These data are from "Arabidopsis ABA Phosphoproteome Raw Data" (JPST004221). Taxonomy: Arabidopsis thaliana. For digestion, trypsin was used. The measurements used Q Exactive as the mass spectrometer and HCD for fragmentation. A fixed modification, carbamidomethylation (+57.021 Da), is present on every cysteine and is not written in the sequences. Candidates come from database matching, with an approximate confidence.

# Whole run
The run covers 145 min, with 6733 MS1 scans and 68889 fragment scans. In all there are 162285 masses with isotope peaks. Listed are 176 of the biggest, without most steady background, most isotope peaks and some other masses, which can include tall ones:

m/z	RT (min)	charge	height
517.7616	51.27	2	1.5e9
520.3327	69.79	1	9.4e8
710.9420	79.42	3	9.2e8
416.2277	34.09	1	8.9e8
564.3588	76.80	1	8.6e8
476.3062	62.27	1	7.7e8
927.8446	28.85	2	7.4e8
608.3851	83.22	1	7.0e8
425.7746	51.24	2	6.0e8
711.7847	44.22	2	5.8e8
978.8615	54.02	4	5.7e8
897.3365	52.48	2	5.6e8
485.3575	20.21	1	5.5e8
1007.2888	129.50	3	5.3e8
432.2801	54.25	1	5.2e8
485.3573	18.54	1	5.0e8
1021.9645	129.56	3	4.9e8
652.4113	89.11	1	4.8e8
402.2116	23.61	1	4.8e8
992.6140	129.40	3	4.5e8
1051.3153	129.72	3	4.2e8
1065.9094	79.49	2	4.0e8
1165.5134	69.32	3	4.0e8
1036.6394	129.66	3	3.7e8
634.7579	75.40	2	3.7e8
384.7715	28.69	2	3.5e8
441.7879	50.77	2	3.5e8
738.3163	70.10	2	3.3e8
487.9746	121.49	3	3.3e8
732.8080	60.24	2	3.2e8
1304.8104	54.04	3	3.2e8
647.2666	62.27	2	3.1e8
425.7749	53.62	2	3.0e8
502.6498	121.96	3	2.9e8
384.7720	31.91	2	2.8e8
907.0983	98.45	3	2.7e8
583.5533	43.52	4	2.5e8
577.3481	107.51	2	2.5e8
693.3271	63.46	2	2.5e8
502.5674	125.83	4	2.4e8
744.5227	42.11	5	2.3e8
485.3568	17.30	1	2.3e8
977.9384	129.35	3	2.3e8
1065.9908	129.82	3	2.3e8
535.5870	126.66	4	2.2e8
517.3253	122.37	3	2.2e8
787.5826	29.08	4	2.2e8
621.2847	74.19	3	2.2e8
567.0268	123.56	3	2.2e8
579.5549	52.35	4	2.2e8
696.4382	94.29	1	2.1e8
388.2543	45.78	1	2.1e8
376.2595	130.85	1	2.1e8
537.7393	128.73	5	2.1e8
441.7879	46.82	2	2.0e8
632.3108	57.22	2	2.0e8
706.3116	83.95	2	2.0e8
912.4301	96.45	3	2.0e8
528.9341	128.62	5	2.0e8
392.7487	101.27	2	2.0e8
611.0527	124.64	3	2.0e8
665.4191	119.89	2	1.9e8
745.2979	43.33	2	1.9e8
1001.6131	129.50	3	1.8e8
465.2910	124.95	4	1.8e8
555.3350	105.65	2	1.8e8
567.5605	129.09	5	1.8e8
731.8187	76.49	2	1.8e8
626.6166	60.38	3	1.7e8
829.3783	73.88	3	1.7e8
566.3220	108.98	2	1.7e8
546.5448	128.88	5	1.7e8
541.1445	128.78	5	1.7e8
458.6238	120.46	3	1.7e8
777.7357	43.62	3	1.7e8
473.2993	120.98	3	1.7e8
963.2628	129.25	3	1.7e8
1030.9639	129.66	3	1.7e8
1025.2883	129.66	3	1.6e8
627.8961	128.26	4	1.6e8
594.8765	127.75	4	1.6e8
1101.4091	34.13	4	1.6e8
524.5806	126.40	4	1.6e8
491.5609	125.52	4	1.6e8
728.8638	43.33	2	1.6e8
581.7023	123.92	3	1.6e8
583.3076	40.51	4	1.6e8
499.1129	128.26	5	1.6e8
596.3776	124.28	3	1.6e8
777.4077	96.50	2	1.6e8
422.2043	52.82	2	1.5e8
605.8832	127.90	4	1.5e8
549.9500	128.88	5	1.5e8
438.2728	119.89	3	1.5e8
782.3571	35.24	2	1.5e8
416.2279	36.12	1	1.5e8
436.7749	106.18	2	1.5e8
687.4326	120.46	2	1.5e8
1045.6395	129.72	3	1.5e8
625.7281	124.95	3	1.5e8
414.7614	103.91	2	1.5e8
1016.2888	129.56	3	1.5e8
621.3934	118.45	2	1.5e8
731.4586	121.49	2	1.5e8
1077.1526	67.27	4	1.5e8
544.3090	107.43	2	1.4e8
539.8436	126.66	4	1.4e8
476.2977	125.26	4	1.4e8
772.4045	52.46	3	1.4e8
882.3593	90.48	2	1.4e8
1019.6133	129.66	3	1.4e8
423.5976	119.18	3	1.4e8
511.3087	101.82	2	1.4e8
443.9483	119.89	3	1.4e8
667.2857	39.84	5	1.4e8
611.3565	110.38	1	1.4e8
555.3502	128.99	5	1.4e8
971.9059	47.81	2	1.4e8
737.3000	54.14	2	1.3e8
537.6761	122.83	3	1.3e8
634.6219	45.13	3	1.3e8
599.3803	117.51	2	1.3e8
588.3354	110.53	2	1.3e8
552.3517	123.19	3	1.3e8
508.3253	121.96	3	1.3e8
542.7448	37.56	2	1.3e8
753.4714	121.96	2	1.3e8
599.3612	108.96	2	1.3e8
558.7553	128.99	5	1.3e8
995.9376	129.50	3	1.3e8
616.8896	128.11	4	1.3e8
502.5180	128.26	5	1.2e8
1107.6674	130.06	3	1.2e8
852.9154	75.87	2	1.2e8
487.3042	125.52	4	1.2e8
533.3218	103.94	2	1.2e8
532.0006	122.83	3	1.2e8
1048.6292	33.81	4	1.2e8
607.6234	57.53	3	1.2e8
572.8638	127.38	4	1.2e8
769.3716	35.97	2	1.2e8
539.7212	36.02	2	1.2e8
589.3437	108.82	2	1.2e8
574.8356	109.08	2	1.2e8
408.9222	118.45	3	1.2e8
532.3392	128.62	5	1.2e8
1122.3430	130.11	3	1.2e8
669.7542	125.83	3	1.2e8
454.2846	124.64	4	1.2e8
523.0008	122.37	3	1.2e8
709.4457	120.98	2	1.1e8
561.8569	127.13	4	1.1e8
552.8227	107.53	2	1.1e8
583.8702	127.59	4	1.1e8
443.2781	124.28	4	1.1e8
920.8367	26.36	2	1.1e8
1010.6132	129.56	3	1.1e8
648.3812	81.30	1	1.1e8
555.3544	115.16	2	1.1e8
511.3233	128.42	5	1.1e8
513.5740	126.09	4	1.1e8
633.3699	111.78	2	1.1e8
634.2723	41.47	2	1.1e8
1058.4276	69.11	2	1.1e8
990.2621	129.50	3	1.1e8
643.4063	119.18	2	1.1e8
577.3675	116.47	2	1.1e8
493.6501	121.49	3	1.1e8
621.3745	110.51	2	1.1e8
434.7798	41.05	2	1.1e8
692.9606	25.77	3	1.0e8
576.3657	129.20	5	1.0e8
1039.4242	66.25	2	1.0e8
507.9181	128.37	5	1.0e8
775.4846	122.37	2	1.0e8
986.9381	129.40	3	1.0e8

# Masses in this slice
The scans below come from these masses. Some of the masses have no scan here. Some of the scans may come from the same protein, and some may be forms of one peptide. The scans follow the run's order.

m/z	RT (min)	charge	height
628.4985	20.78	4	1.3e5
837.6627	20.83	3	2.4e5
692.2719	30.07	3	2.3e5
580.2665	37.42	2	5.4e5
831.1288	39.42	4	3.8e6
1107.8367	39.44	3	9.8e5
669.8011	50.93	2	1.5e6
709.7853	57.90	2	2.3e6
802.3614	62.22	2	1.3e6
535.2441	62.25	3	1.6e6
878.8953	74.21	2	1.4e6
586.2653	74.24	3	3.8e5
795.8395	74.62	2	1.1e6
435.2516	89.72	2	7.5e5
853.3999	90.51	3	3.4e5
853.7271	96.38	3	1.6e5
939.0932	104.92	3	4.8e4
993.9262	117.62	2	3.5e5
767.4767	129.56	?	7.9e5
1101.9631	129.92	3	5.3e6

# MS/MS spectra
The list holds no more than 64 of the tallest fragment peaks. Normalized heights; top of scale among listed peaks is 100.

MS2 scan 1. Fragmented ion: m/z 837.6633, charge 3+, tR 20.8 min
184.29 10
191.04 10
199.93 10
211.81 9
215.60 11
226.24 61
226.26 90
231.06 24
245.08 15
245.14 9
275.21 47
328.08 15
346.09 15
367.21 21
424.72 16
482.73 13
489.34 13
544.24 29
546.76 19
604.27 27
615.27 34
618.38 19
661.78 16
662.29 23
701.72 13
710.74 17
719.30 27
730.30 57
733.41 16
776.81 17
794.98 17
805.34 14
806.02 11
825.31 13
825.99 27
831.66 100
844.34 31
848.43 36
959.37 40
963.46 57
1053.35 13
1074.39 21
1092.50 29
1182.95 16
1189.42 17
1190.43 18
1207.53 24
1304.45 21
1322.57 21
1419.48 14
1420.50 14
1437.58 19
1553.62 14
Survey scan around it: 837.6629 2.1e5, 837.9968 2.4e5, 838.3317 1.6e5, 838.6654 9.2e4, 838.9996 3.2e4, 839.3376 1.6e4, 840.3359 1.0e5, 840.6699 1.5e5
Proposed peptides:
1. EREEADNDDDDDEDDDETIKK, probability 99%
Matched peaks: [(231.06, "int. DD"), (245.08, "int. DE"), (275.21, "y2"), (346.09, "int. DDD"), (367.21, "y6++"), (424.72, "y7++"), (489.34, "y4"), (544.24, "b4"), (546.76, "y9++"), (604.27, "y10++"), (615.27, "b5"), (618.38, "y5"), (661.78, "y11++"), (662.29, "y11++ M+1"), (701.72, "b12-NH3++"), (719.30, "y12++"), (730.30, "b6"), (733.41, "y6"), (776.81, "y13++"), (825.31, "y14-H2O++"), (831.66, "precursor-H2O+++"), (844.34, "b7"), (848.43, "y7"), (959.37, "b8"), (963.46, "y8"), (1053.35, "b18-H2O++"), (1074.39, "b9"), (1092.50, "y9"), (1182.95, "b20++"), (1189.42, "b10"), (1207.53, "y10"), (1304.45, "b11"), (1322.57, "y11"), (1419.48, "b12"), (1437.58, "y12")]

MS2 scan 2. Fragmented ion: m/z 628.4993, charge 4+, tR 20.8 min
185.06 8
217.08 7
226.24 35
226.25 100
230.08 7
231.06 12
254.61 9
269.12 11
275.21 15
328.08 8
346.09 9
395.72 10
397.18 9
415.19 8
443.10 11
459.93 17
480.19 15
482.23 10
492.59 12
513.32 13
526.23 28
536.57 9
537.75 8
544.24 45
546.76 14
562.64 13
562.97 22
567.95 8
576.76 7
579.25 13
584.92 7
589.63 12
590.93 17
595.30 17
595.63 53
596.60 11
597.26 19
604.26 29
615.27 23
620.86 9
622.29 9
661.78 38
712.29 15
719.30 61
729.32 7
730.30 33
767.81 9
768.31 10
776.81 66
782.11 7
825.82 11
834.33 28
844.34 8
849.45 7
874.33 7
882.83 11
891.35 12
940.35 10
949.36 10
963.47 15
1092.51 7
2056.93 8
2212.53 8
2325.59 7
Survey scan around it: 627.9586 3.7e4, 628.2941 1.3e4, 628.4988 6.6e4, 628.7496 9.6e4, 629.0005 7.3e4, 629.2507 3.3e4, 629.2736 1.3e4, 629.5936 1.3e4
The same neutral mass as scan 1, in a different charge state and at about the same time. Recurring here: scan 1's y2, y8, y9, y9++, y10++, y11++, y12++ and y13++.
Proposed peptides:
1. EREEADNDDDDDEDDDETIKK, probability 99%
Matched peaks: [(230.08, "int. DN"), (231.06, "int. DD"), (269.12, "b2-NH3"), (275.21, "y2"), (346.09, "int. DDD"), (397.18, "b3-H2O"), (415.19, "b3"), (480.19, "b8++"), (482.23, "y8++"), (526.23, "b4-H2O"), (537.75, "y9-H2O++"), (544.24, "b4"), (546.76, "y9++"), (597.26, "b5-H2O"), (604.26, "y10++"), (615.27, "b5"), (661.78, "y11++"), (712.29, "b6-H2O"), (719.30, "y12++"), (730.30, "b6"), (767.81, "y13-H2O++"), (776.81, "y13++"), (825.82, "y14-NH3++"), (834.33, "y14++"), (844.34, "b7"), (882.83, "y15-NH3++"), (891.35, "y15++"), (940.35, "y16-NH3++"), (963.47, "y8"), (1092.51, "y9")]

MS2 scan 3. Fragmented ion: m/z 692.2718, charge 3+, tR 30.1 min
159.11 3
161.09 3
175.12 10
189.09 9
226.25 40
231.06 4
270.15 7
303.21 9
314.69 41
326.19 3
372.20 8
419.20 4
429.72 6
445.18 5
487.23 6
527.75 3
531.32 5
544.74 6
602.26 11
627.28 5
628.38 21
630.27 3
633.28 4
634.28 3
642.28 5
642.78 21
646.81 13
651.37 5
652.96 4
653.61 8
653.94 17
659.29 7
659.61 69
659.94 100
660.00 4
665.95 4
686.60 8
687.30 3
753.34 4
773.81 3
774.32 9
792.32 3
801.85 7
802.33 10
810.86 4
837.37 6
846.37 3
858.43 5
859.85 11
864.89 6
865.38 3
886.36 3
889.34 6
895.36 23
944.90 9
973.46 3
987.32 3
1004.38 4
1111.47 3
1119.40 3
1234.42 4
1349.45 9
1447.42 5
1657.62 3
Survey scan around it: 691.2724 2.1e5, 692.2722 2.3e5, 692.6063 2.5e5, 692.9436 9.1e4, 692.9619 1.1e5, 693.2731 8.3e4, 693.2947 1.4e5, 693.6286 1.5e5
Proposed peptides:
1. RFDGS(ph)GGDDDDDDPVEKR, probability 99%
Matched peaks: [(175.12, "y1"), (231.06, "int. DD"), (303.21, "y2"), (314.69, "y5++"), (372.20, "y6++"), (419.20, "b3"), (429.72, "y7++"), (445.18, "b9-H3PO4++"), (487.23, "y8++"), (531.32, "y4"), (544.74, "y9++"), (602.26, "y10++"), (628.38, "y5"), (659.29, "b7-H3PO4"), (659.61, "precursor-H3PO4+++"), (659.94, "precursor-H3PO4+++ M+1"), (686.60, "precursor-NH3+++"), (774.32, "b8-H3PO4"), (858.43, "y7"), (889.34, "b9-H3PO4"), (973.46, "y8"), (987.32, "b9"), (1004.38, "b10-H3PO4"), (1119.40, "b11-H3PO4"), (1234.42, "b12-H3PO4"), (1349.45, "b13-H3PO4"), (1447.42, "b13")]

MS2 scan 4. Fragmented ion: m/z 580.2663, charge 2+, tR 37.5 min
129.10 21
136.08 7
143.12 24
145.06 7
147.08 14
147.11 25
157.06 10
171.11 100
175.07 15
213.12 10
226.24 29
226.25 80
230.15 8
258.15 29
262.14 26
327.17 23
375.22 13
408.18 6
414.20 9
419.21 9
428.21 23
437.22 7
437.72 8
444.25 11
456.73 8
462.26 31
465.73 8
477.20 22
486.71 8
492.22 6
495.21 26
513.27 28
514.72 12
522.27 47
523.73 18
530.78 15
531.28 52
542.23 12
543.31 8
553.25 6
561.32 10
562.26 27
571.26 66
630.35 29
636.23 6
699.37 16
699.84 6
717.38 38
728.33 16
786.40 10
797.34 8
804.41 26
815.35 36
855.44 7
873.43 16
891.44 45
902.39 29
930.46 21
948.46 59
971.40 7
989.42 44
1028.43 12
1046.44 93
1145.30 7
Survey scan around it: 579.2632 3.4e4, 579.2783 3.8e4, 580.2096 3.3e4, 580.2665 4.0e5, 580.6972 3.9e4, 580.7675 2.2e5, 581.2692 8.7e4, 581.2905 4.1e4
Proposed peptides:
1. LGSSSS(ph)VSLDK, probability 55%
2. LGSSSSVS(ph)LDK, probability 45%
Positional isomers that this scan does not fully resolve.
Matched peaks for the first candidate: [(129.10, "y1-H2O"), (143.12, "a2"), (145.06, "int. GS"), (147.08, "int. SS-CO"), (147.11, "y1"), (157.06, "int. SS-H2O"), (171.11, "b2"), (175.07, "int. SS"), (230.15, "a3"), (258.15, "b3"), (262.14, "y2"), (327.17, "b4-H2O"), (375.22, "y3"), (408.18, "y7++"), (414.20, "b5-H2O"), (444.25, "y4-H2O"), (462.26, "y4"), (495.21, "y9++"), (514.72, "y10-H2O++"), (523.73, "y10++"), (531.28, "precursor-H3PO4++"), (543.31, "y5-H2O"), (561.32, "y5"), (571.26, "precursor-H2O++"), (630.35, "y6-H3PO4"), (717.38, "y7-H3PO4"), (728.33, "y6"), (797.34, "y7-H2O"), (804.41, "y8-H3PO4"), (815.35, "y7"), (891.44, "y9-H3PO4"), (902.39, "y8"), (948.46, "y10-H3PO4"), (971.40, "y9-H2O"), (989.42, "y9"), (1028.43, "y10-H2O"), (1046.44, "y10")]

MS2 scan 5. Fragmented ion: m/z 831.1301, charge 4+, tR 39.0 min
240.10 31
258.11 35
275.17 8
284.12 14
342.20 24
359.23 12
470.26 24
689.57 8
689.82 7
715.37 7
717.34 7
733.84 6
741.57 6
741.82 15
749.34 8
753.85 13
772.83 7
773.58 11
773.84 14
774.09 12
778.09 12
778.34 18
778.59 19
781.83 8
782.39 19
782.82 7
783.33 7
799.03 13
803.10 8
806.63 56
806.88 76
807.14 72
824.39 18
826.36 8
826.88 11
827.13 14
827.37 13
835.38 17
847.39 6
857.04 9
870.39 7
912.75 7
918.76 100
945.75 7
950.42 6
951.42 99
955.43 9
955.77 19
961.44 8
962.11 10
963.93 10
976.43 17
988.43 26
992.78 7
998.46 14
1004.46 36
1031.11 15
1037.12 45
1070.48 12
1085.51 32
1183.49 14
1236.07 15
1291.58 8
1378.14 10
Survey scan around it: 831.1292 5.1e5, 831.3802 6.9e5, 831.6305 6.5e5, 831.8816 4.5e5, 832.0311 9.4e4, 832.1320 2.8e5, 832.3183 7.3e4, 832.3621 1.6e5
Proposed peptides:
1. LVEQPGEPAKEDEDEESKKPASDEIS(ph)EQK, probability 70%
2. LVEQPGEPAKEDEDEESKKPAS(ph)DEISEQK, probability 20%
Positional isomers that this scan does not fully resolve.
Matched peaks for the first candidate: [(275.17, "y2"), (284.12, "int. PGE"), (342.20, "b3"), (470.26, "b4"), (715.37, "y6-H3PO4"), (778.09, "y27++++"), (778.34, "y27++++ M+1"), (778.59, "y27++++ M+2"), (806.63, "precursor-H3PO4++++"), (806.88, "precursor-H3PO4++++ M+1"), (807.14, "precursor-H3PO4++++ M+2"), (857.04, "y22+++"), (950.42, "y16++"), (951.42, "y25+++"), (1037.12, "y27+++"), (1085.51, "y10-H3PO4"), (1183.49, "y10"), (1236.07, "y22-H3PO4++")]

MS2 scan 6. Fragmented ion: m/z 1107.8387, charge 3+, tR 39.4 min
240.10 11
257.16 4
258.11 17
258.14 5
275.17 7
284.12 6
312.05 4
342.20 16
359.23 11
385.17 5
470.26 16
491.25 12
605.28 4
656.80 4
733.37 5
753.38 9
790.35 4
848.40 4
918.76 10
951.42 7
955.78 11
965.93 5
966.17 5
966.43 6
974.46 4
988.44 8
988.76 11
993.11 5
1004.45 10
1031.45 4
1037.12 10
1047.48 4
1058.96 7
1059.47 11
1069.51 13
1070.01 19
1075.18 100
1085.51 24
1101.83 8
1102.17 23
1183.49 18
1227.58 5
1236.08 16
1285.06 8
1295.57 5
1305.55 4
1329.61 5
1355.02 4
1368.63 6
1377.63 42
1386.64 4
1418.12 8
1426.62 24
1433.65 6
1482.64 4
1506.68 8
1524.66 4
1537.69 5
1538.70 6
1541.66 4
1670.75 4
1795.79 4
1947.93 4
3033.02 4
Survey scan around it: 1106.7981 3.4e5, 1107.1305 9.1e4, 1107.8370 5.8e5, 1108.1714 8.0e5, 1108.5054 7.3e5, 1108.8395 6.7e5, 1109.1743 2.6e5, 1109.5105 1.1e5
Proposed peptides:
1. LVEQPGEPAKEDEDEESKKPAS(ph)DEISEQK, probability 90%
Matched peaks: [(240.10, "int. EQ-H2O"), (257.16, "y2-H2O"), (258.11, "int. EQ"), (258.14, "y2-NH3"), (275.17, "y2"), (284.12, "int. PGE"), (342.20, "b3"), (470.26, "b4"), (491.25, "y4"), (733.37, "y6"), (753.38, "b7"), (848.40, "y7"), (965.93, "y17-H3PO4++"), (966.43, "y17-H3PO4++ M+1"), (1037.12, "y27+++"), (1070.01, "b19++"), (1075.18, "precursor-H3PO4+++"), (1085.51, "y10-H3PO4"), (1101.83, "precursor-H2O+++"), (1102.17, "precursor-NH3+++"), (1183.49, "y10"), (1236.08, "y22-H3PO4++"), (1285.06, "y22++"), (1377.63, "y25-H3PO4++"), (1418.12, "y25-NH3++"), (1426.62, "y25++"), (1537.69, "b14"), (1538.70, "b14 M+1"), (1795.79, "b16")]

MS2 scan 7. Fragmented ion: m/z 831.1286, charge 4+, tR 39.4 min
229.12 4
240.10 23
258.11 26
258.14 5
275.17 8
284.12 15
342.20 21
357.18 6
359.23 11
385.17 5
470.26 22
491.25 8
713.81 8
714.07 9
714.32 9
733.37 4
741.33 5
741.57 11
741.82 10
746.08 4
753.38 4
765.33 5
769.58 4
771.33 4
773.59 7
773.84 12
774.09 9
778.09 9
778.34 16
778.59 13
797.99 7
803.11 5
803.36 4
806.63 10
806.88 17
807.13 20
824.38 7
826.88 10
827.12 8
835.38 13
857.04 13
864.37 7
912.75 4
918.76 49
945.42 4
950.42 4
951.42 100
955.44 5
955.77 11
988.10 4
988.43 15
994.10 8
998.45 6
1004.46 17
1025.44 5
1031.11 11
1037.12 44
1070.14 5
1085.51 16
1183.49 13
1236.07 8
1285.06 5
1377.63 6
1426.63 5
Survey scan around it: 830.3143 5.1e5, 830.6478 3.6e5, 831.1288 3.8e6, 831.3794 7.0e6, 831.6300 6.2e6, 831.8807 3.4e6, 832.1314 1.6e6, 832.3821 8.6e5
Same neutral mass as scan 6, in a different charge state and at about the same time. Shared peaks include that scan's b7, y2, y4, y6, y10, y22++, y25++ and y27+++.
Proposed peptides:
1. LVEQPGEPAKEDEDEESKKPAS(ph)DEISEQK, probability 90%
Matched peaks: [(229.12, "int. VE"), (240.10, "int. EQ-H2O"), (258.11, "int. EQ"), (258.14, "y2-NH3"), (275.17, "y2"), (284.12, "int. PGE"), (342.20, "b3"), (357.18, "int. VEQ"), (470.26, "b4"), (491.25, "y4"), (733.37, "y6"), (753.38, "b7"), (778.09, "y27++++"), (778.34, "y27++++ M+1"), (778.59, "y27++++ M+2"), (806.63, "precursor-H3PO4++++"), (806.88, "precursor-H3PO4++++ M+1"), (807.13, "precursor-H3PO4++++ M+2"), (826.88, "precursor-NH3++++"), (827.12, "precursor-NH3++++ M+1"), (857.04, "y22+++"), (950.42, "y16++"), (951.42, "y25+++"), (994.10, "y26+++"), (1037.12, "y27+++"), (1070.14, "y28+++"), (1085.51, "y10-H3PO4"), (1183.49, "y10"), (1236.07, "y22-H3PO4++"), (1285.06, "y22++"), (1377.63, "y25-H3PO4++"), (1426.63, "y25++")]

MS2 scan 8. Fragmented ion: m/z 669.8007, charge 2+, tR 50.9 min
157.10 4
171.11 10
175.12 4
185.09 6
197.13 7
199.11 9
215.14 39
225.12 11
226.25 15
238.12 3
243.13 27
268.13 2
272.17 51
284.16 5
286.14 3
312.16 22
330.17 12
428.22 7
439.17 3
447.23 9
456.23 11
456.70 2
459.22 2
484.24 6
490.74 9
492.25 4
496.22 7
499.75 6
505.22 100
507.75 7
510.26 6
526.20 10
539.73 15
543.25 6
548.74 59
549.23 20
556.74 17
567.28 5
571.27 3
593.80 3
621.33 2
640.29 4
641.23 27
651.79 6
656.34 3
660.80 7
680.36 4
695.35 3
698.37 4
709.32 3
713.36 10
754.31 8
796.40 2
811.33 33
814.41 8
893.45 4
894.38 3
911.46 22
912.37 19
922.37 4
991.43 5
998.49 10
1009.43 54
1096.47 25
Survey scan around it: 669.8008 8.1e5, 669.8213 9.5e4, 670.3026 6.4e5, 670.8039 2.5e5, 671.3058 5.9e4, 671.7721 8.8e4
Proposed peptides:
1. ELSPTGLDSS(ph)PR, probability 98%
Matched peaks: [(157.10, "int. SP-CO"), (171.11, "int. GL"), (175.12, "y1"), (185.09, "int. SP"), (199.11, "int. PT"), (215.14, "a2"), (225.12, "b2-H2O"), (243.13, "b2"), (268.13, "int. SPT-H2O"), (272.17, "y2"), (286.14, "int. SPT"), (312.16, "b3-H2O"), (330.17, "b3"), (428.22, "y4-H3PO4"), (439.17, "y3"), (456.23, "y9-H3PO4++"), (456.70, "y8++"), (484.24, "int. PTGLD"), (496.22, "y9-H2O++"), (499.75, "y10-H3PO4++"), (505.22, "y9++"), (510.26, "b5-H2O"), (526.20, "y4"), (539.73, "y10-H2O++"), (543.25, "y5-H3PO4"), (548.74, "y10++"), (567.28, "b6-H2O"), (571.27, "int. PTGLDS"), (641.23, "y5"), (656.34, "y6-H3PO4"), (660.80, "precursor-H2O++"), (680.36, "b7-H2O"), (698.37, "b7"), (713.36, "y7-H3PO4"), (754.31, "y6"), (811.33, "y7"), (814.41, "y8-H3PO4"), (894.38, "y8-H2O"), (911.46, "y9-H3PO4"), (991.43, "y9-H2O"), (998.49, "y10-H3PO4"), (1009.43, "y9"), (1096.47, "y10")]

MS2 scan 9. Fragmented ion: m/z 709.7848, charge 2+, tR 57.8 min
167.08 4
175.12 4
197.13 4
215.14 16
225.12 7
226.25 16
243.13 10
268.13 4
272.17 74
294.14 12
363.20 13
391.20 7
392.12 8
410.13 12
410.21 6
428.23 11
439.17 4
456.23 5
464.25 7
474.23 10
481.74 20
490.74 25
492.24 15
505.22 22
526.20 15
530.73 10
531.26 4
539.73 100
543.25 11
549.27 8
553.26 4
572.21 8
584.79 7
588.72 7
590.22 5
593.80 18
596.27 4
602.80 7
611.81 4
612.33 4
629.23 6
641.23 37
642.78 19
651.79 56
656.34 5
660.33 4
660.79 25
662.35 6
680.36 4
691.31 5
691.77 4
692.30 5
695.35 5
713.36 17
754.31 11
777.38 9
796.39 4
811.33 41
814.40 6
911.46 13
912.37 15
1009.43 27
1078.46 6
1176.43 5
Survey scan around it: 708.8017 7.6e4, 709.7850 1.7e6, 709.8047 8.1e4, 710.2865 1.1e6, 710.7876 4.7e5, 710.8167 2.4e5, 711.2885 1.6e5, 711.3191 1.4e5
Against scan 8, the neutral mass is about 79.97 Da heavier. The peaks in common include scan 8's y2, y3, y4, y5, y6, y7, y9 and y9++. Moved by the same mass, divided by the ion's charge: that scan's b3 to 410.13, y10 to 1176.43, y10++ to 588.72.
Proposed peptides:
1. ELS(ph)PTGLDSS(ph)PR, probability 98%
Matched peaks: [(175.12, "y1"), (215.14, "a2"), (225.12, "b2-H2O"), (243.13, "b2"), (272.17, "y2"), (392.12, "b3-H2O"), (410.13, "b3"), (428.23, "y4-H3PO4"), (439.17, "y3"), (456.23, "y9-H3PO4++"), (505.22, "y9++"), (526.20, "y4"), (539.73, "y10-H3PO4++"), (543.25, "y5-H3PO4"), (588.72, "y10++"), (590.22, "b5-H2O"), (596.27, "y11-H3PO4++"), (641.23, "y5"), (656.34, "y6-H3PO4"), (660.79, "precursor-H3PO4++"), (680.36, "b7-H3PO4"), (713.36, "y7-H3PO4"), (754.31, "y6"), (811.33, "y7"), (814.40, "y8-H3PO4"), (911.46, "y9-H3PO4"), (912.37, "y8"), (1009.43, "y9"), (1078.46, "y10-H3PO4"), (1176.43, "y10")]

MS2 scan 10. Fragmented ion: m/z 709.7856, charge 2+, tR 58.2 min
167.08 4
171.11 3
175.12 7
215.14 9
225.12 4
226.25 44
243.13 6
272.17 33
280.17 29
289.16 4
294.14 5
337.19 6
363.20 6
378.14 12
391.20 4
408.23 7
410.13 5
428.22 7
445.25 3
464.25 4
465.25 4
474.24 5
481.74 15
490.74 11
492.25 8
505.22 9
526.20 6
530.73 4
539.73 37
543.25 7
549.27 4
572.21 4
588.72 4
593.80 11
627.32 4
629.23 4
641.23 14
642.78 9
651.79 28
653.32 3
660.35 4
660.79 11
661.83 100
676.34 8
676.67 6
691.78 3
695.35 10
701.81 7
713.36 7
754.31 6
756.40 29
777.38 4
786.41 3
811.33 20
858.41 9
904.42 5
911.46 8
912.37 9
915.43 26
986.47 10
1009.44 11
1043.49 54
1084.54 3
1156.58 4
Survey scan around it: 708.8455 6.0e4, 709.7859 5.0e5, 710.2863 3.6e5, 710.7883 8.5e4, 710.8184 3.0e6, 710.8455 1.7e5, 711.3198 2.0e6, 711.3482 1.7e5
Same precursor as scan 9 and at about the same time. Recurring here: that scan's y4, y5, y6, y7, y8, y9, y9++ and y10++.
Proposed peptides:
1. ELS(ph)PTGLDSS(ph)PR, probability 85%
2. ELS(ph)PTGLDS(ph)SPR, probability 15%
Positional isomers that this scan does not fully resolve.
Matched peaks for the first candidate: [(175.12, "y1"), (215.14, "a2"), (225.12, "b2-H2O"), (243.13, "b2"), (272.17, "y2"), (378.14, "int. LS(ph)P"), (410.13, "b3"), (428.22, "y4-H3PO4"), (505.22, "y9++"), (526.20, "y4"), (539.73, "y10-H3PO4++"), (543.25, "y5-H3PO4"), (588.72, "y10++"), (641.23, "y5"), (660.79, "precursor-H3PO4++"), (713.36, "y7-H3PO4"), (754.31, "y6"), (811.33, "y7"), (911.46, "y9-H3PO4"), (912.37, "y8"), (1009.44, "y9")]

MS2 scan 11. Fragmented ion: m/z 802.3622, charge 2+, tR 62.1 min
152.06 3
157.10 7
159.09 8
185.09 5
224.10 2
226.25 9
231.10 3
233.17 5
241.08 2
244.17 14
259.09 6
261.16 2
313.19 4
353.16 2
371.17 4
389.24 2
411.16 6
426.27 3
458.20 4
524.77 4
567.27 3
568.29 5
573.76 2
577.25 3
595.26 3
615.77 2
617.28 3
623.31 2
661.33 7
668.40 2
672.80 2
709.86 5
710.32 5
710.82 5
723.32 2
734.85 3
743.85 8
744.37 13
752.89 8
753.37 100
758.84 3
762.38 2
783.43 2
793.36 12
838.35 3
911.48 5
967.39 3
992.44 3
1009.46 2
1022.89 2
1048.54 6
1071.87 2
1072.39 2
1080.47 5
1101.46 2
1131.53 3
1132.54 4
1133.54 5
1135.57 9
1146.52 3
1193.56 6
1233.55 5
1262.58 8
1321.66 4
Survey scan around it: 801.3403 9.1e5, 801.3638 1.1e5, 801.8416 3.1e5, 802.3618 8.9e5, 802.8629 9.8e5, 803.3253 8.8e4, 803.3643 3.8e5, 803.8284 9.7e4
Proposed peptides:
1. SPWSHQDELIS(ph)PK, probability 99%
Matched peaks: [(157.10, "a2"), (159.09, "imm W"), (185.09, "b2"), (244.17, "y2"), (313.19, "y3-H3PO4"), (353.16, "b3-H2O"), (371.17, "b3"), (411.16, "y3"), (426.27, "y4-H3PO4"), (458.20, "b4"), (524.77, "y9-H3PO4++"), (567.27, "a5"), (568.29, "y10-H3PO4++"), (573.76, "y9++"), (577.25, "b5-H2O"), (595.26, "b5"), (617.28, "y10++"), (661.33, "y11-H3PO4++"), (668.40, "y6-H3PO4"), (709.86, "y12-H3PO4++"), (710.32, "y11++"), (710.82, "y11++ M+1"), (723.32, "b6"), (753.37, "precursor-H3PO4++"), (758.84, "y12++"), (783.43, "y7-H3PO4"), (793.36, "precursor-H2O++"), (838.35, "b7"), (911.48, "y8-H3PO4"), (967.39, "b8"), (992.44, "y8-NH3"), (1009.46, "y8"), (1048.54, "y9-H3PO4"), (1080.47, "b9"), (1135.57, "y10-H3PO4"), (1146.52, "y9"), (1193.56, "b10"), (1233.55, "y10"), (1262.58, "b11-H3PO4"), (1321.66, "y11-H3PO4")]

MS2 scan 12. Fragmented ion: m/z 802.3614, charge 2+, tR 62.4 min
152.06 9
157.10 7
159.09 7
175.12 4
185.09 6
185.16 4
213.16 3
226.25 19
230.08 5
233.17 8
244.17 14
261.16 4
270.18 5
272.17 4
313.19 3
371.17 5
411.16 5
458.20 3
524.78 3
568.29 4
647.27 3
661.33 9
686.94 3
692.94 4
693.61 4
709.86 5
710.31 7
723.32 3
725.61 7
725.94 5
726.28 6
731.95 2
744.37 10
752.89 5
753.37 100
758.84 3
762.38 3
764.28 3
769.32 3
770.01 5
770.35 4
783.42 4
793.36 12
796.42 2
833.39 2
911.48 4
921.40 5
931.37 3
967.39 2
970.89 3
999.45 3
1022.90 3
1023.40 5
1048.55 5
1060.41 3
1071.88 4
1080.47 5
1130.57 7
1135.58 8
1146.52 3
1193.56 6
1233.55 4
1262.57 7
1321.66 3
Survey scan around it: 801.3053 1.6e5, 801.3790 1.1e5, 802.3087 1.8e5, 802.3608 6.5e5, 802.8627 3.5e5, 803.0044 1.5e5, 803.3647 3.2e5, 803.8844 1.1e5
The same precursor as scan 11 and at about the same time. The peaks in common include that scan's b9, b10, y2, y3, y9, y10, y11++ and y12++.
Proposed peptides:
1. SPWSHQDELIS(ph)PK, probability 99%
Matched peaks: [(157.10, "a2"), (159.09, "imm W"), (185.09, "b2"), (244.17, "y2"), (313.19, "y3-H3PO4"), (371.17, "b3"), (411.16, "y3"), (458.20, "b4"), (524.78, "y9-H3PO4++"), (568.29, "y10-H3PO4++"), (661.33, "y11-H3PO4++"), (709.86, "y12-H3PO4++"), (710.31, "y11++"), (723.32, "b6"), (753.37, "precursor-H3PO4++"), (758.84, "y12++"), (783.42, "y7-H3PO4"), (793.36, "precursor-H2O++"), (911.48, "y8-H3PO4"), (967.39, "b8"), (1048.55, "y9-H3PO4"), (1080.47, "b9"), (1135.58, "y10-H3PO4"), (1146.52, "y9"), (1193.56, "b10"), (1233.55, "y10"), (1262.57, "b11-H3PO4"), (1321.66, "y11-H3PO4")]

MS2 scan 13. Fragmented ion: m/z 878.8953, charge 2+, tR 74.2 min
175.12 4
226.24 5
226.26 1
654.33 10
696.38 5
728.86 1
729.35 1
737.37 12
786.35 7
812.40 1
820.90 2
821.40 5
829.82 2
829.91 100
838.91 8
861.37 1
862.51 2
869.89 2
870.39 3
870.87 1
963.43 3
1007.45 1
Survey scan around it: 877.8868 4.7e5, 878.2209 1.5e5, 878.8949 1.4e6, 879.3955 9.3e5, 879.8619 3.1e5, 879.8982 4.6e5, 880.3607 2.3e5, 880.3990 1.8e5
Proposed peptides:
1. GQPS(ph)PNREDFNFLR, probability 90%
Matched peaks: [(175.12, "y1"), (654.33, "y10++"), (696.38, "y5"), (737.37, "y12-H3PO4++"), (786.35, "y12++"), (829.91, "precursor-H3PO4++"), (869.89, "precursor-H2O++"), (870.39, "precursor-NH3++"), (963.43, "b9-H3PO4")]

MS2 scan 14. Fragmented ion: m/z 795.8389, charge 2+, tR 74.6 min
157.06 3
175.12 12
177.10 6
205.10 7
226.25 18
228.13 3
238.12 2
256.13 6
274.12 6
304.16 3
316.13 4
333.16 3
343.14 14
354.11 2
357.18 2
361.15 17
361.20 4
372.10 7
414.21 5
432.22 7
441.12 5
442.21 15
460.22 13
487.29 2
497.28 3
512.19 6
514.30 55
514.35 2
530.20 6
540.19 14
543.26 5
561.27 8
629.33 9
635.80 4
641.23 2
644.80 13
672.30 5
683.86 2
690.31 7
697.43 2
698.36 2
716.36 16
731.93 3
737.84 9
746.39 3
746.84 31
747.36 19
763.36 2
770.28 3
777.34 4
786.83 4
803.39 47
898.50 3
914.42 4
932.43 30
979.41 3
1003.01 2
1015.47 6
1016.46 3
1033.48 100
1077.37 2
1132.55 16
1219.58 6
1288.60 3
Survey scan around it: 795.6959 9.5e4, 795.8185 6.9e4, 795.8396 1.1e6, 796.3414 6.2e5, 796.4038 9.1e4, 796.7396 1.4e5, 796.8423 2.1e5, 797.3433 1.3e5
Proposed peptides:
1. GFS(ph)SVTESSDPIER, probability 99%
Matched peaks: [(175.12, "y1"), (177.10, "a2"), (205.10, "b2"), (274.12, "b3-H3PO4"), (304.16, "y2"), (354.11, "int. S(ph)SV"), (361.15, "b4-H3PO4"), (372.10, "b3"), (441.12, "b4-H2O"), (460.22, "b5-H3PO4"), (514.30, "y4"), (540.19, "b5-H2O"), (561.27, "b6-H3PO4"), (629.33, "y5"), (641.23, "b6-H2O"), (644.80, "y12-H3PO4++"), (690.31, "b7-H3PO4"), (716.36, "y6"), (770.28, "b7-H2O"), (777.34, "b8-H3PO4"), (786.83, "precursor-H2O++"), (803.39, "y7"), (914.42, "y8-H2O"), (932.43, "y8"), (979.41, "b10-H3PO4"), (1015.47, "y9-H2O"), (1016.46, "y9-NH3"), (1033.48, "y9"), (1077.37, "b10"), (1132.55, "y10"), (1219.58, "y11"), (1288.60, "y12-H3PO4")]

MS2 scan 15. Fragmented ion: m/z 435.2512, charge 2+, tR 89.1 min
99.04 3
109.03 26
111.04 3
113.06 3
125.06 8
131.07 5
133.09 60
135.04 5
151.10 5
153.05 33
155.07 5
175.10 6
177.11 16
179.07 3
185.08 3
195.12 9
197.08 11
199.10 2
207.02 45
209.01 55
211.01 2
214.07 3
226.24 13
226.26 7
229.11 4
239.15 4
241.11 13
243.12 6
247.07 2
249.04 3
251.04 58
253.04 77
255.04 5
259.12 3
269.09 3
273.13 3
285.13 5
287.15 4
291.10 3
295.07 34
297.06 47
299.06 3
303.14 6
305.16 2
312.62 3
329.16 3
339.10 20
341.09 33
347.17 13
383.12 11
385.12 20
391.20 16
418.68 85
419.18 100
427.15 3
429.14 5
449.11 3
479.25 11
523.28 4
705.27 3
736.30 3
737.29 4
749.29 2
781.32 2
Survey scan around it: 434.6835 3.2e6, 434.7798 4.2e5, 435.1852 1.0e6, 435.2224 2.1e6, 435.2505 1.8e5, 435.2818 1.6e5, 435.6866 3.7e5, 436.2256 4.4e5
Proposed peptides: no confident match

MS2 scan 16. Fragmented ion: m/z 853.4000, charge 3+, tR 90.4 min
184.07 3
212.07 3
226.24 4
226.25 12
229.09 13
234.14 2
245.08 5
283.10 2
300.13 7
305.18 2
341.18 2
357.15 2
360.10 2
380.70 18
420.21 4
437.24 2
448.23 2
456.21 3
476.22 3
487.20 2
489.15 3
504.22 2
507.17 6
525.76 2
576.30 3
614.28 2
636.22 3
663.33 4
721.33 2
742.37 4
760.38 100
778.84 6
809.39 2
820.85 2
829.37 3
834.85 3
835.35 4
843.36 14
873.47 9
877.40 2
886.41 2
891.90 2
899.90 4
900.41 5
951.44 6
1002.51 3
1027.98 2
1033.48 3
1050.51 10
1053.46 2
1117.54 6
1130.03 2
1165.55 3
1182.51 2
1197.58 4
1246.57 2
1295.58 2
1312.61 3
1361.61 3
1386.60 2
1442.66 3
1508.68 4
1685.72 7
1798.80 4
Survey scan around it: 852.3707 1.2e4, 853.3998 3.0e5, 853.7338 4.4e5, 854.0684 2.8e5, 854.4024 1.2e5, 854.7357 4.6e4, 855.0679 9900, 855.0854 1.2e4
Proposed peptides:
1. NNAGFPHNVVFDEDEIPSGVDASK, probability 99%
Matched peaks: [(212.07, "b2-NH3"), (229.09, "b2"), (234.14, "y2"), (245.08, "int. DE"), (283.10, "b3-NH3"), (300.13, "b3"), (305.18, "y3"), (341.18, "int. PSGV"), (357.15, "b4"), (360.10, "int. DED"), (380.70, "y8++"), (420.21, "y4"), (437.24, "y9++"), (448.23, "int. PHNV"), (456.21, "int. PSGVD"), (476.22, "b9++"), (487.20, "b5-NH3"), (489.15, "int. DEDE"), (504.22, "b5"), (507.17, "int. FDED"), (525.76, "b10++"), (576.30, "y6"), (663.33, "y7"), (721.33, "b13++"), (742.37, "y8-H2O"), (760.38, "y8"), (778.84, "b14++"), (834.85, "b15-NH3++"), (835.35, "b8-NH3"), (843.36, "b15++"), (873.47, "y9"), (899.90, "b16++"), (900.41, "b16++ M+1"), (951.44, "b9"), (1002.51, "y10"), (1027.98, "y19++"), (1033.48, "b10-NH3"), (1050.51, "b10"), (1117.54, "y11"), (1130.03, "y21++"), (1165.55, "y22++"), (1197.58, "b11"), (1246.57, "y12"), (1295.58, "b12-NH3"), (1312.61, "b12"), (1361.61, "y13"), (1508.68, "y14"), (1685.72, "b15"), (1798.80, "b16")]

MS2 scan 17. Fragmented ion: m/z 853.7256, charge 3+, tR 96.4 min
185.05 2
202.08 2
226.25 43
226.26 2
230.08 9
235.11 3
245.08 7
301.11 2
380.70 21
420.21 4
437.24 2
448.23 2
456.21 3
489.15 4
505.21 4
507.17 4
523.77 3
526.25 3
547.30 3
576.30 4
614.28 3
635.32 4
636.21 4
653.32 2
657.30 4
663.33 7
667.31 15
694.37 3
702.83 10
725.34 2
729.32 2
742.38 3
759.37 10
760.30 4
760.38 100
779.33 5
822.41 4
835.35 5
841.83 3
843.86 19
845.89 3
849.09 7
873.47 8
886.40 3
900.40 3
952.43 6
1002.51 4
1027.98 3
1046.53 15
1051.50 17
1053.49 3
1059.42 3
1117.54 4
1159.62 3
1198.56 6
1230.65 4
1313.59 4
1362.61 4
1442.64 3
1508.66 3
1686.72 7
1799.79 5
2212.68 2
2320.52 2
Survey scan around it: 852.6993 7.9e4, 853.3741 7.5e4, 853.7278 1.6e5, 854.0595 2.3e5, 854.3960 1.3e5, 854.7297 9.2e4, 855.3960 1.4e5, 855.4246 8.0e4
Against scan 16, this peptide measures about 0.98 Da heavier. Recurring here: scan 16's y8, y8++, y9, y9++, y10, y11, y14 and y19++. Shifted by that mass: that scan's b2 to 230.08, b3 to 301.11, b5 to 505.21, b9 to 952.43, b10 to 1051.50.
Proposed peptides:
1. N(deam)NAGFPHNVVFDEDEIPSGVDASK, probability 75%
2. NN(deam)AGFPHNVVFDEDEIPSGVDASK, probability 25%
Positional isomers that this scan does not fully resolve.
Matched peaks for the first candidate: [(202.08, "a2"), (230.08, "b2"), (245.08, "int. DE"), (301.11, "b3"), (380.70, "y8++"), (420.21, "y4"), (437.24, "y9++"), (448.23, "int. PHNV"), (456.21, "int. PSGVD"), (489.15, "int. DEDE"), (505.21, "b5"), (507.17, "int. FDED"), (526.25, "b10++"), (547.30, "int. PHNVV"), (576.30, "y6"), (657.30, "b12++"), (663.33, "y7"), (694.37, "int. PHNVVF"), (742.38, "y8-H2O"), (760.38, "y8"), (779.33, "b14++"), (835.35, "b8-H2O"), (843.86, "b15++"), (873.47, "y9"), (900.40, "b16++"), (952.43, "b9"), (1002.51, "y10"), (1027.98, "y19++"), (1051.50, "b10"), (1117.54, "y11"), (1198.56, "b11"), (1313.59, "b12"), (1442.64, "b13"), (1508.66, "y14"), (1686.72, "b15"), (1799.79, "b16")]

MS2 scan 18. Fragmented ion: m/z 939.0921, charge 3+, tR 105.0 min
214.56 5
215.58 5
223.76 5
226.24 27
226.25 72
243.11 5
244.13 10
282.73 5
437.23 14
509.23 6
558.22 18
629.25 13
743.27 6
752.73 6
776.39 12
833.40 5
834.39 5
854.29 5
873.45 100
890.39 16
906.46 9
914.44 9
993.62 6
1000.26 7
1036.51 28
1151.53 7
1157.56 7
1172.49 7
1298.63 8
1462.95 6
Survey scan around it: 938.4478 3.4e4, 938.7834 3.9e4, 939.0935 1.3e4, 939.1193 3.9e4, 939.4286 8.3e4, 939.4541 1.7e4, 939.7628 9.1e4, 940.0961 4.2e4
Proposed peptides:
1. GENDAAAMESPVFAGANFYPPANEAFK, probability 60%
Matched peaks: [(243.11, "int. GAN"), (437.23, "y8++"), (558.22, "b6"), (629.25, "b7"), (743.27, "b8-NH3"), (776.39, "y7"), (873.45, "y8"), (1036.51, "y9"), (1172.49, "b12")]

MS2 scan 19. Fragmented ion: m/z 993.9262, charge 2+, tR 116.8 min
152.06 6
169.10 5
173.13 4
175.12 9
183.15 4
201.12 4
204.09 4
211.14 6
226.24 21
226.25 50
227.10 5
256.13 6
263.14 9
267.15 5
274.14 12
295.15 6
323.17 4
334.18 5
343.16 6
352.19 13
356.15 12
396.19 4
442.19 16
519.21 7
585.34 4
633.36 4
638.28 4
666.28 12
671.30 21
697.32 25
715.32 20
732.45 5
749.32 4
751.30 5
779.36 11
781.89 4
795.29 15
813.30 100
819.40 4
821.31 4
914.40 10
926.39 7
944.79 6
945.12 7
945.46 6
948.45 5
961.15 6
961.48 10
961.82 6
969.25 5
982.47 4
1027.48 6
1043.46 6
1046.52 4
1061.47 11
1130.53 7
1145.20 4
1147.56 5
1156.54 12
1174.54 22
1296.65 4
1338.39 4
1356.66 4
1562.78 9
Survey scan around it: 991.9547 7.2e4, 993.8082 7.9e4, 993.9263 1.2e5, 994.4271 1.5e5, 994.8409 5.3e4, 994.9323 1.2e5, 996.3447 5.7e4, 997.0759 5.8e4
Proposed peptides:
1. FFTPEEYFIPSSTS(ph)PGT, probability 80%
2. FFTPEEYFIPSS(ph)TSPGT, probability 5%
Positional isomers that this scan does not fully resolve.
Matched peaks for the first candidate: [(256.13, "y3-H2O"), (267.15, "a2"), (274.14, "y3"), (295.15, "b2"), (343.16, "y4-H3PO4"), (356.15, "int. PEE"), (396.19, "b3"), (519.21, "int. PEEY"), (666.28, "int. PEEYF"), (715.32, "y8-H3PO4"), (779.36, "int. PEEYFI"), (795.29, "y8-H2O"), (813.30, "y8"), (914.40, "b7"), (926.39, "y9"), (1043.46, "b8-H2O"), (1061.47, "b8"), (1156.54, "b9-H2O"), (1174.54, "b9")]

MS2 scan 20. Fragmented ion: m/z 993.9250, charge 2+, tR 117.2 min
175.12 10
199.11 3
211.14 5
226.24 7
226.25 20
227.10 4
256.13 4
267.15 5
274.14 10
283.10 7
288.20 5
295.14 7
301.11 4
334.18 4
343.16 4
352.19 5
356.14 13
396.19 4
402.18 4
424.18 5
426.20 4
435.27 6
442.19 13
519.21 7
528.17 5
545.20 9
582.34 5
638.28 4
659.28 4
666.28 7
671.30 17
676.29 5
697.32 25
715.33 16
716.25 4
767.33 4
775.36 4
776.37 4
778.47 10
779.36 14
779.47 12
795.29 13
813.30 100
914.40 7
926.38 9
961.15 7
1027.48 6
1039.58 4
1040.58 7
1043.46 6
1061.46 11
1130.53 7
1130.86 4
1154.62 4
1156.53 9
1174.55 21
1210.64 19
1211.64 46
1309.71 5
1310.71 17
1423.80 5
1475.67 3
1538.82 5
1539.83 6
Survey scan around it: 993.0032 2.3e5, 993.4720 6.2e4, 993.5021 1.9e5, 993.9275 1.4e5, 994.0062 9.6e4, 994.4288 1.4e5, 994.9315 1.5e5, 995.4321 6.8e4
Proposed peptides:
1. FFTPEEYFIPSSTS(ph)PGT, probability 85%
Matched peaks: [(256.13, "y3-H2O"), (267.15, "a2"), (274.14, "y3"), (295.14, "b2"), (343.16, "y4-H3PO4"), (356.14, "int. PEE"), (396.19, "b3"), (519.21, "int. PEEY"), (666.28, "int. PEEYF"), (715.33, "y8-H3PO4"), (716.25, "y7"), (779.36, "int. PEEYFI"), (795.29, "y8-H2O"), (813.30, "y8"), (914.40, "b7"), (926.38, "y9"), (1043.46, "b8-H2O"), (1061.46, "b8"), (1156.53, "b9-H2O"), (1174.55, "b9")]
Probable co-eluting peptide: EGNFDLVGNNFPVFFIR (2+, m/z 993.00): y1 175.12, y2 288.20, b3 301.11, y3 435.27, y4 582.34, b6 676.29, b7 775.36, y6 778.47, y8 1039.58, y10 1210.64, y11 1309.71

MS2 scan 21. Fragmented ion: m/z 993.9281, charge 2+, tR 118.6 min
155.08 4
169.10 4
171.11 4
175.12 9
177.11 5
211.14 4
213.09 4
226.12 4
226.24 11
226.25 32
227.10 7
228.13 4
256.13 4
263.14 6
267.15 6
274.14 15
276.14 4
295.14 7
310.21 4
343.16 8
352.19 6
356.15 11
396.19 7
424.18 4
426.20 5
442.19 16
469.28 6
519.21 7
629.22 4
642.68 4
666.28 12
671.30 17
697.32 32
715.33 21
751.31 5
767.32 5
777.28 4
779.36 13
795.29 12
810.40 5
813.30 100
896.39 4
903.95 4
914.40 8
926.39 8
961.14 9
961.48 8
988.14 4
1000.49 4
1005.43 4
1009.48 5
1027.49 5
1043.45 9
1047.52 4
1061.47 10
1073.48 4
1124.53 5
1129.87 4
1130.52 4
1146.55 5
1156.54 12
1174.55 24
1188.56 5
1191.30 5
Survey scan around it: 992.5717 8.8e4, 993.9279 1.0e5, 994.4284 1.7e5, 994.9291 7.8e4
Same precursor as scan 20. The peaks in common include that scan's b2, b3, b7, b8, b9, y3, y8 and y9.
Proposed peptides:
1. FFTPEEYFIPSSTS(ph)PGT, probability 90%
2. FFTPEEYFIPSS(ph)TSPGT, probability 5%
Positional isomers that this scan does not fully resolve.
Matched peaks for the first candidate: [(155.08, "int. PG"), (211.14, "int. IP"), (227.10, "int. PE"), (256.13, "y3-H2O"), (267.15, "a2"), (274.14, "y3"), (295.14, "b2"), (343.16, "y4-H3PO4"), (356.15, "int. PEE"), (396.19, "b3"), (519.21, "int. PEEY"), (629.22, "y6"), (666.28, "int. PEEYF"), (715.33, "y8-H3PO4"), (779.36, "int. PEEYFI"), (795.29, "y8-H2O"), (813.30, "y8"), (896.39, "b7-H2O"), (914.40, "b7"), (926.39, "y9"), (1043.45, "b8-H2O"), (1061.47, "b8"), (1146.55, "a9"), (1156.54, "b9-H2O"), (1174.55, "b9")]

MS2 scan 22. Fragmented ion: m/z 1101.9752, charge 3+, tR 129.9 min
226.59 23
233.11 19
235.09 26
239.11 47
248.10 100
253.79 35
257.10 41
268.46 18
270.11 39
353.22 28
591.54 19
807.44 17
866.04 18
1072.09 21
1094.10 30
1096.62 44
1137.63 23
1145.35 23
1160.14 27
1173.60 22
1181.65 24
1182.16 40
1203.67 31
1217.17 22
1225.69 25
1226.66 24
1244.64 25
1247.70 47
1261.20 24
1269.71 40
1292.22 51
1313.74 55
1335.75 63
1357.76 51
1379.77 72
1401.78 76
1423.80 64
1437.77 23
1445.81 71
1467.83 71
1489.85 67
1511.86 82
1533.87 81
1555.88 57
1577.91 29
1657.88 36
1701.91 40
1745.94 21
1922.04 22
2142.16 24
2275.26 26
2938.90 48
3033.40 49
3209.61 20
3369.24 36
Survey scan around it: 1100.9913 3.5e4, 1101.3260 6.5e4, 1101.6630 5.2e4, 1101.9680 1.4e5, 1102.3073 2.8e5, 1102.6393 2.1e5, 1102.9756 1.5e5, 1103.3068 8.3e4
Proposed peptides: unidentified

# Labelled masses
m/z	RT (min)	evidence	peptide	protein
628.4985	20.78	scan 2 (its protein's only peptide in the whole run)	EREEADNDDDDDEDDDETIKK	YAO (rests on one peptide)
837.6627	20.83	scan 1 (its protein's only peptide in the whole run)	EREEADNDDDDDEDDDETIKK	YAO (rests on one peptide)
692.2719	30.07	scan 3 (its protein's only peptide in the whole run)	RFDGS(ph)GGDDDDDDPVEKR	Uncharacterized protein (A0A5S9Y736) (rests on one peptide)
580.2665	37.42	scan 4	LGSSSS(ph)VSLDK (site uncertain)	SAC9
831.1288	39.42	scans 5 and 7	LVEQPGEPAKEDEDEESKKPAS(ph)DEISEQK	ZDP
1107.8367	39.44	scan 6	LVEQPGEPAKEDEDEESKKPAS(ph)DEISEQK	ZDP
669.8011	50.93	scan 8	ELSPTGLDSS(ph)PR	At3g51950
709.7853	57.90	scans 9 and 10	ELS(ph)PTGLDSS(ph)PR	At3g51950
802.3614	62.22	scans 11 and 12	SPWSHQDELIS(ph)PK	At3g51950
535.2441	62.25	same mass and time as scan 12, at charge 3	SPWSHQDELIS(ph)PK	At3g51950
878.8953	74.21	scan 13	GQPS(ph)PNREDFNFLR	SAC9
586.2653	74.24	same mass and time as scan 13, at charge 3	GQPS(ph)PNREDFNFLR	SAC9
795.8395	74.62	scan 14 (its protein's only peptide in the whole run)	GFS(ph)SVTESSDPIER	C2 NT-type domain-containing protein (A0A654GA76) (rests on one peptide)
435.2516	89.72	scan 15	unlabelled	-
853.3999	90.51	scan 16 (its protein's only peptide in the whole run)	NNAGFPHNVVFDEDEIPSGVDASK	PETE (rests on one peptide)
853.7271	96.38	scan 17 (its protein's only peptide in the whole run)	N(deam)NAGFPHNVVFDEDEIPSGVDASK (site uncertain)	PETE (rests on one peptide)
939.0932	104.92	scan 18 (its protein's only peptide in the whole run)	GENDAAAMESPVFAGANFYPPANEAFK (uncertain)	HSR201 like protein (Q0WLD8), if the peptide is right (rests on one peptide)
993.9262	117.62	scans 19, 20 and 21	FFTPEEYFIPSSTS(ph)PGT (site uncertain)	ZDP
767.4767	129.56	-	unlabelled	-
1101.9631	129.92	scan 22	unlabelled	-

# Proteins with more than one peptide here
- Scans 4 and 13: 2 peptides of Probable phosphoinositide phosphatase SAC9 (SAC9, Q7XZU0). These scans cover residues 1213-1226 and 1379-1389 of its 1630 residues.
- Scans 5, 6, 7, 19, 20 and 21: 2 peptides of Polynucleotide 3'-phosphatase ZDP (ZDP, Q84JE8). These scans cover residues 287-315 and 678-694 of its 694 residues.
- Scans 8, 9, 10, 11 and 12: 2 peptides of Zinc finger CCCH domain-containing protein 46 (At3g51950, Q9SV09). These scans cover residues 69-81 and 350-361 of its 540 residues.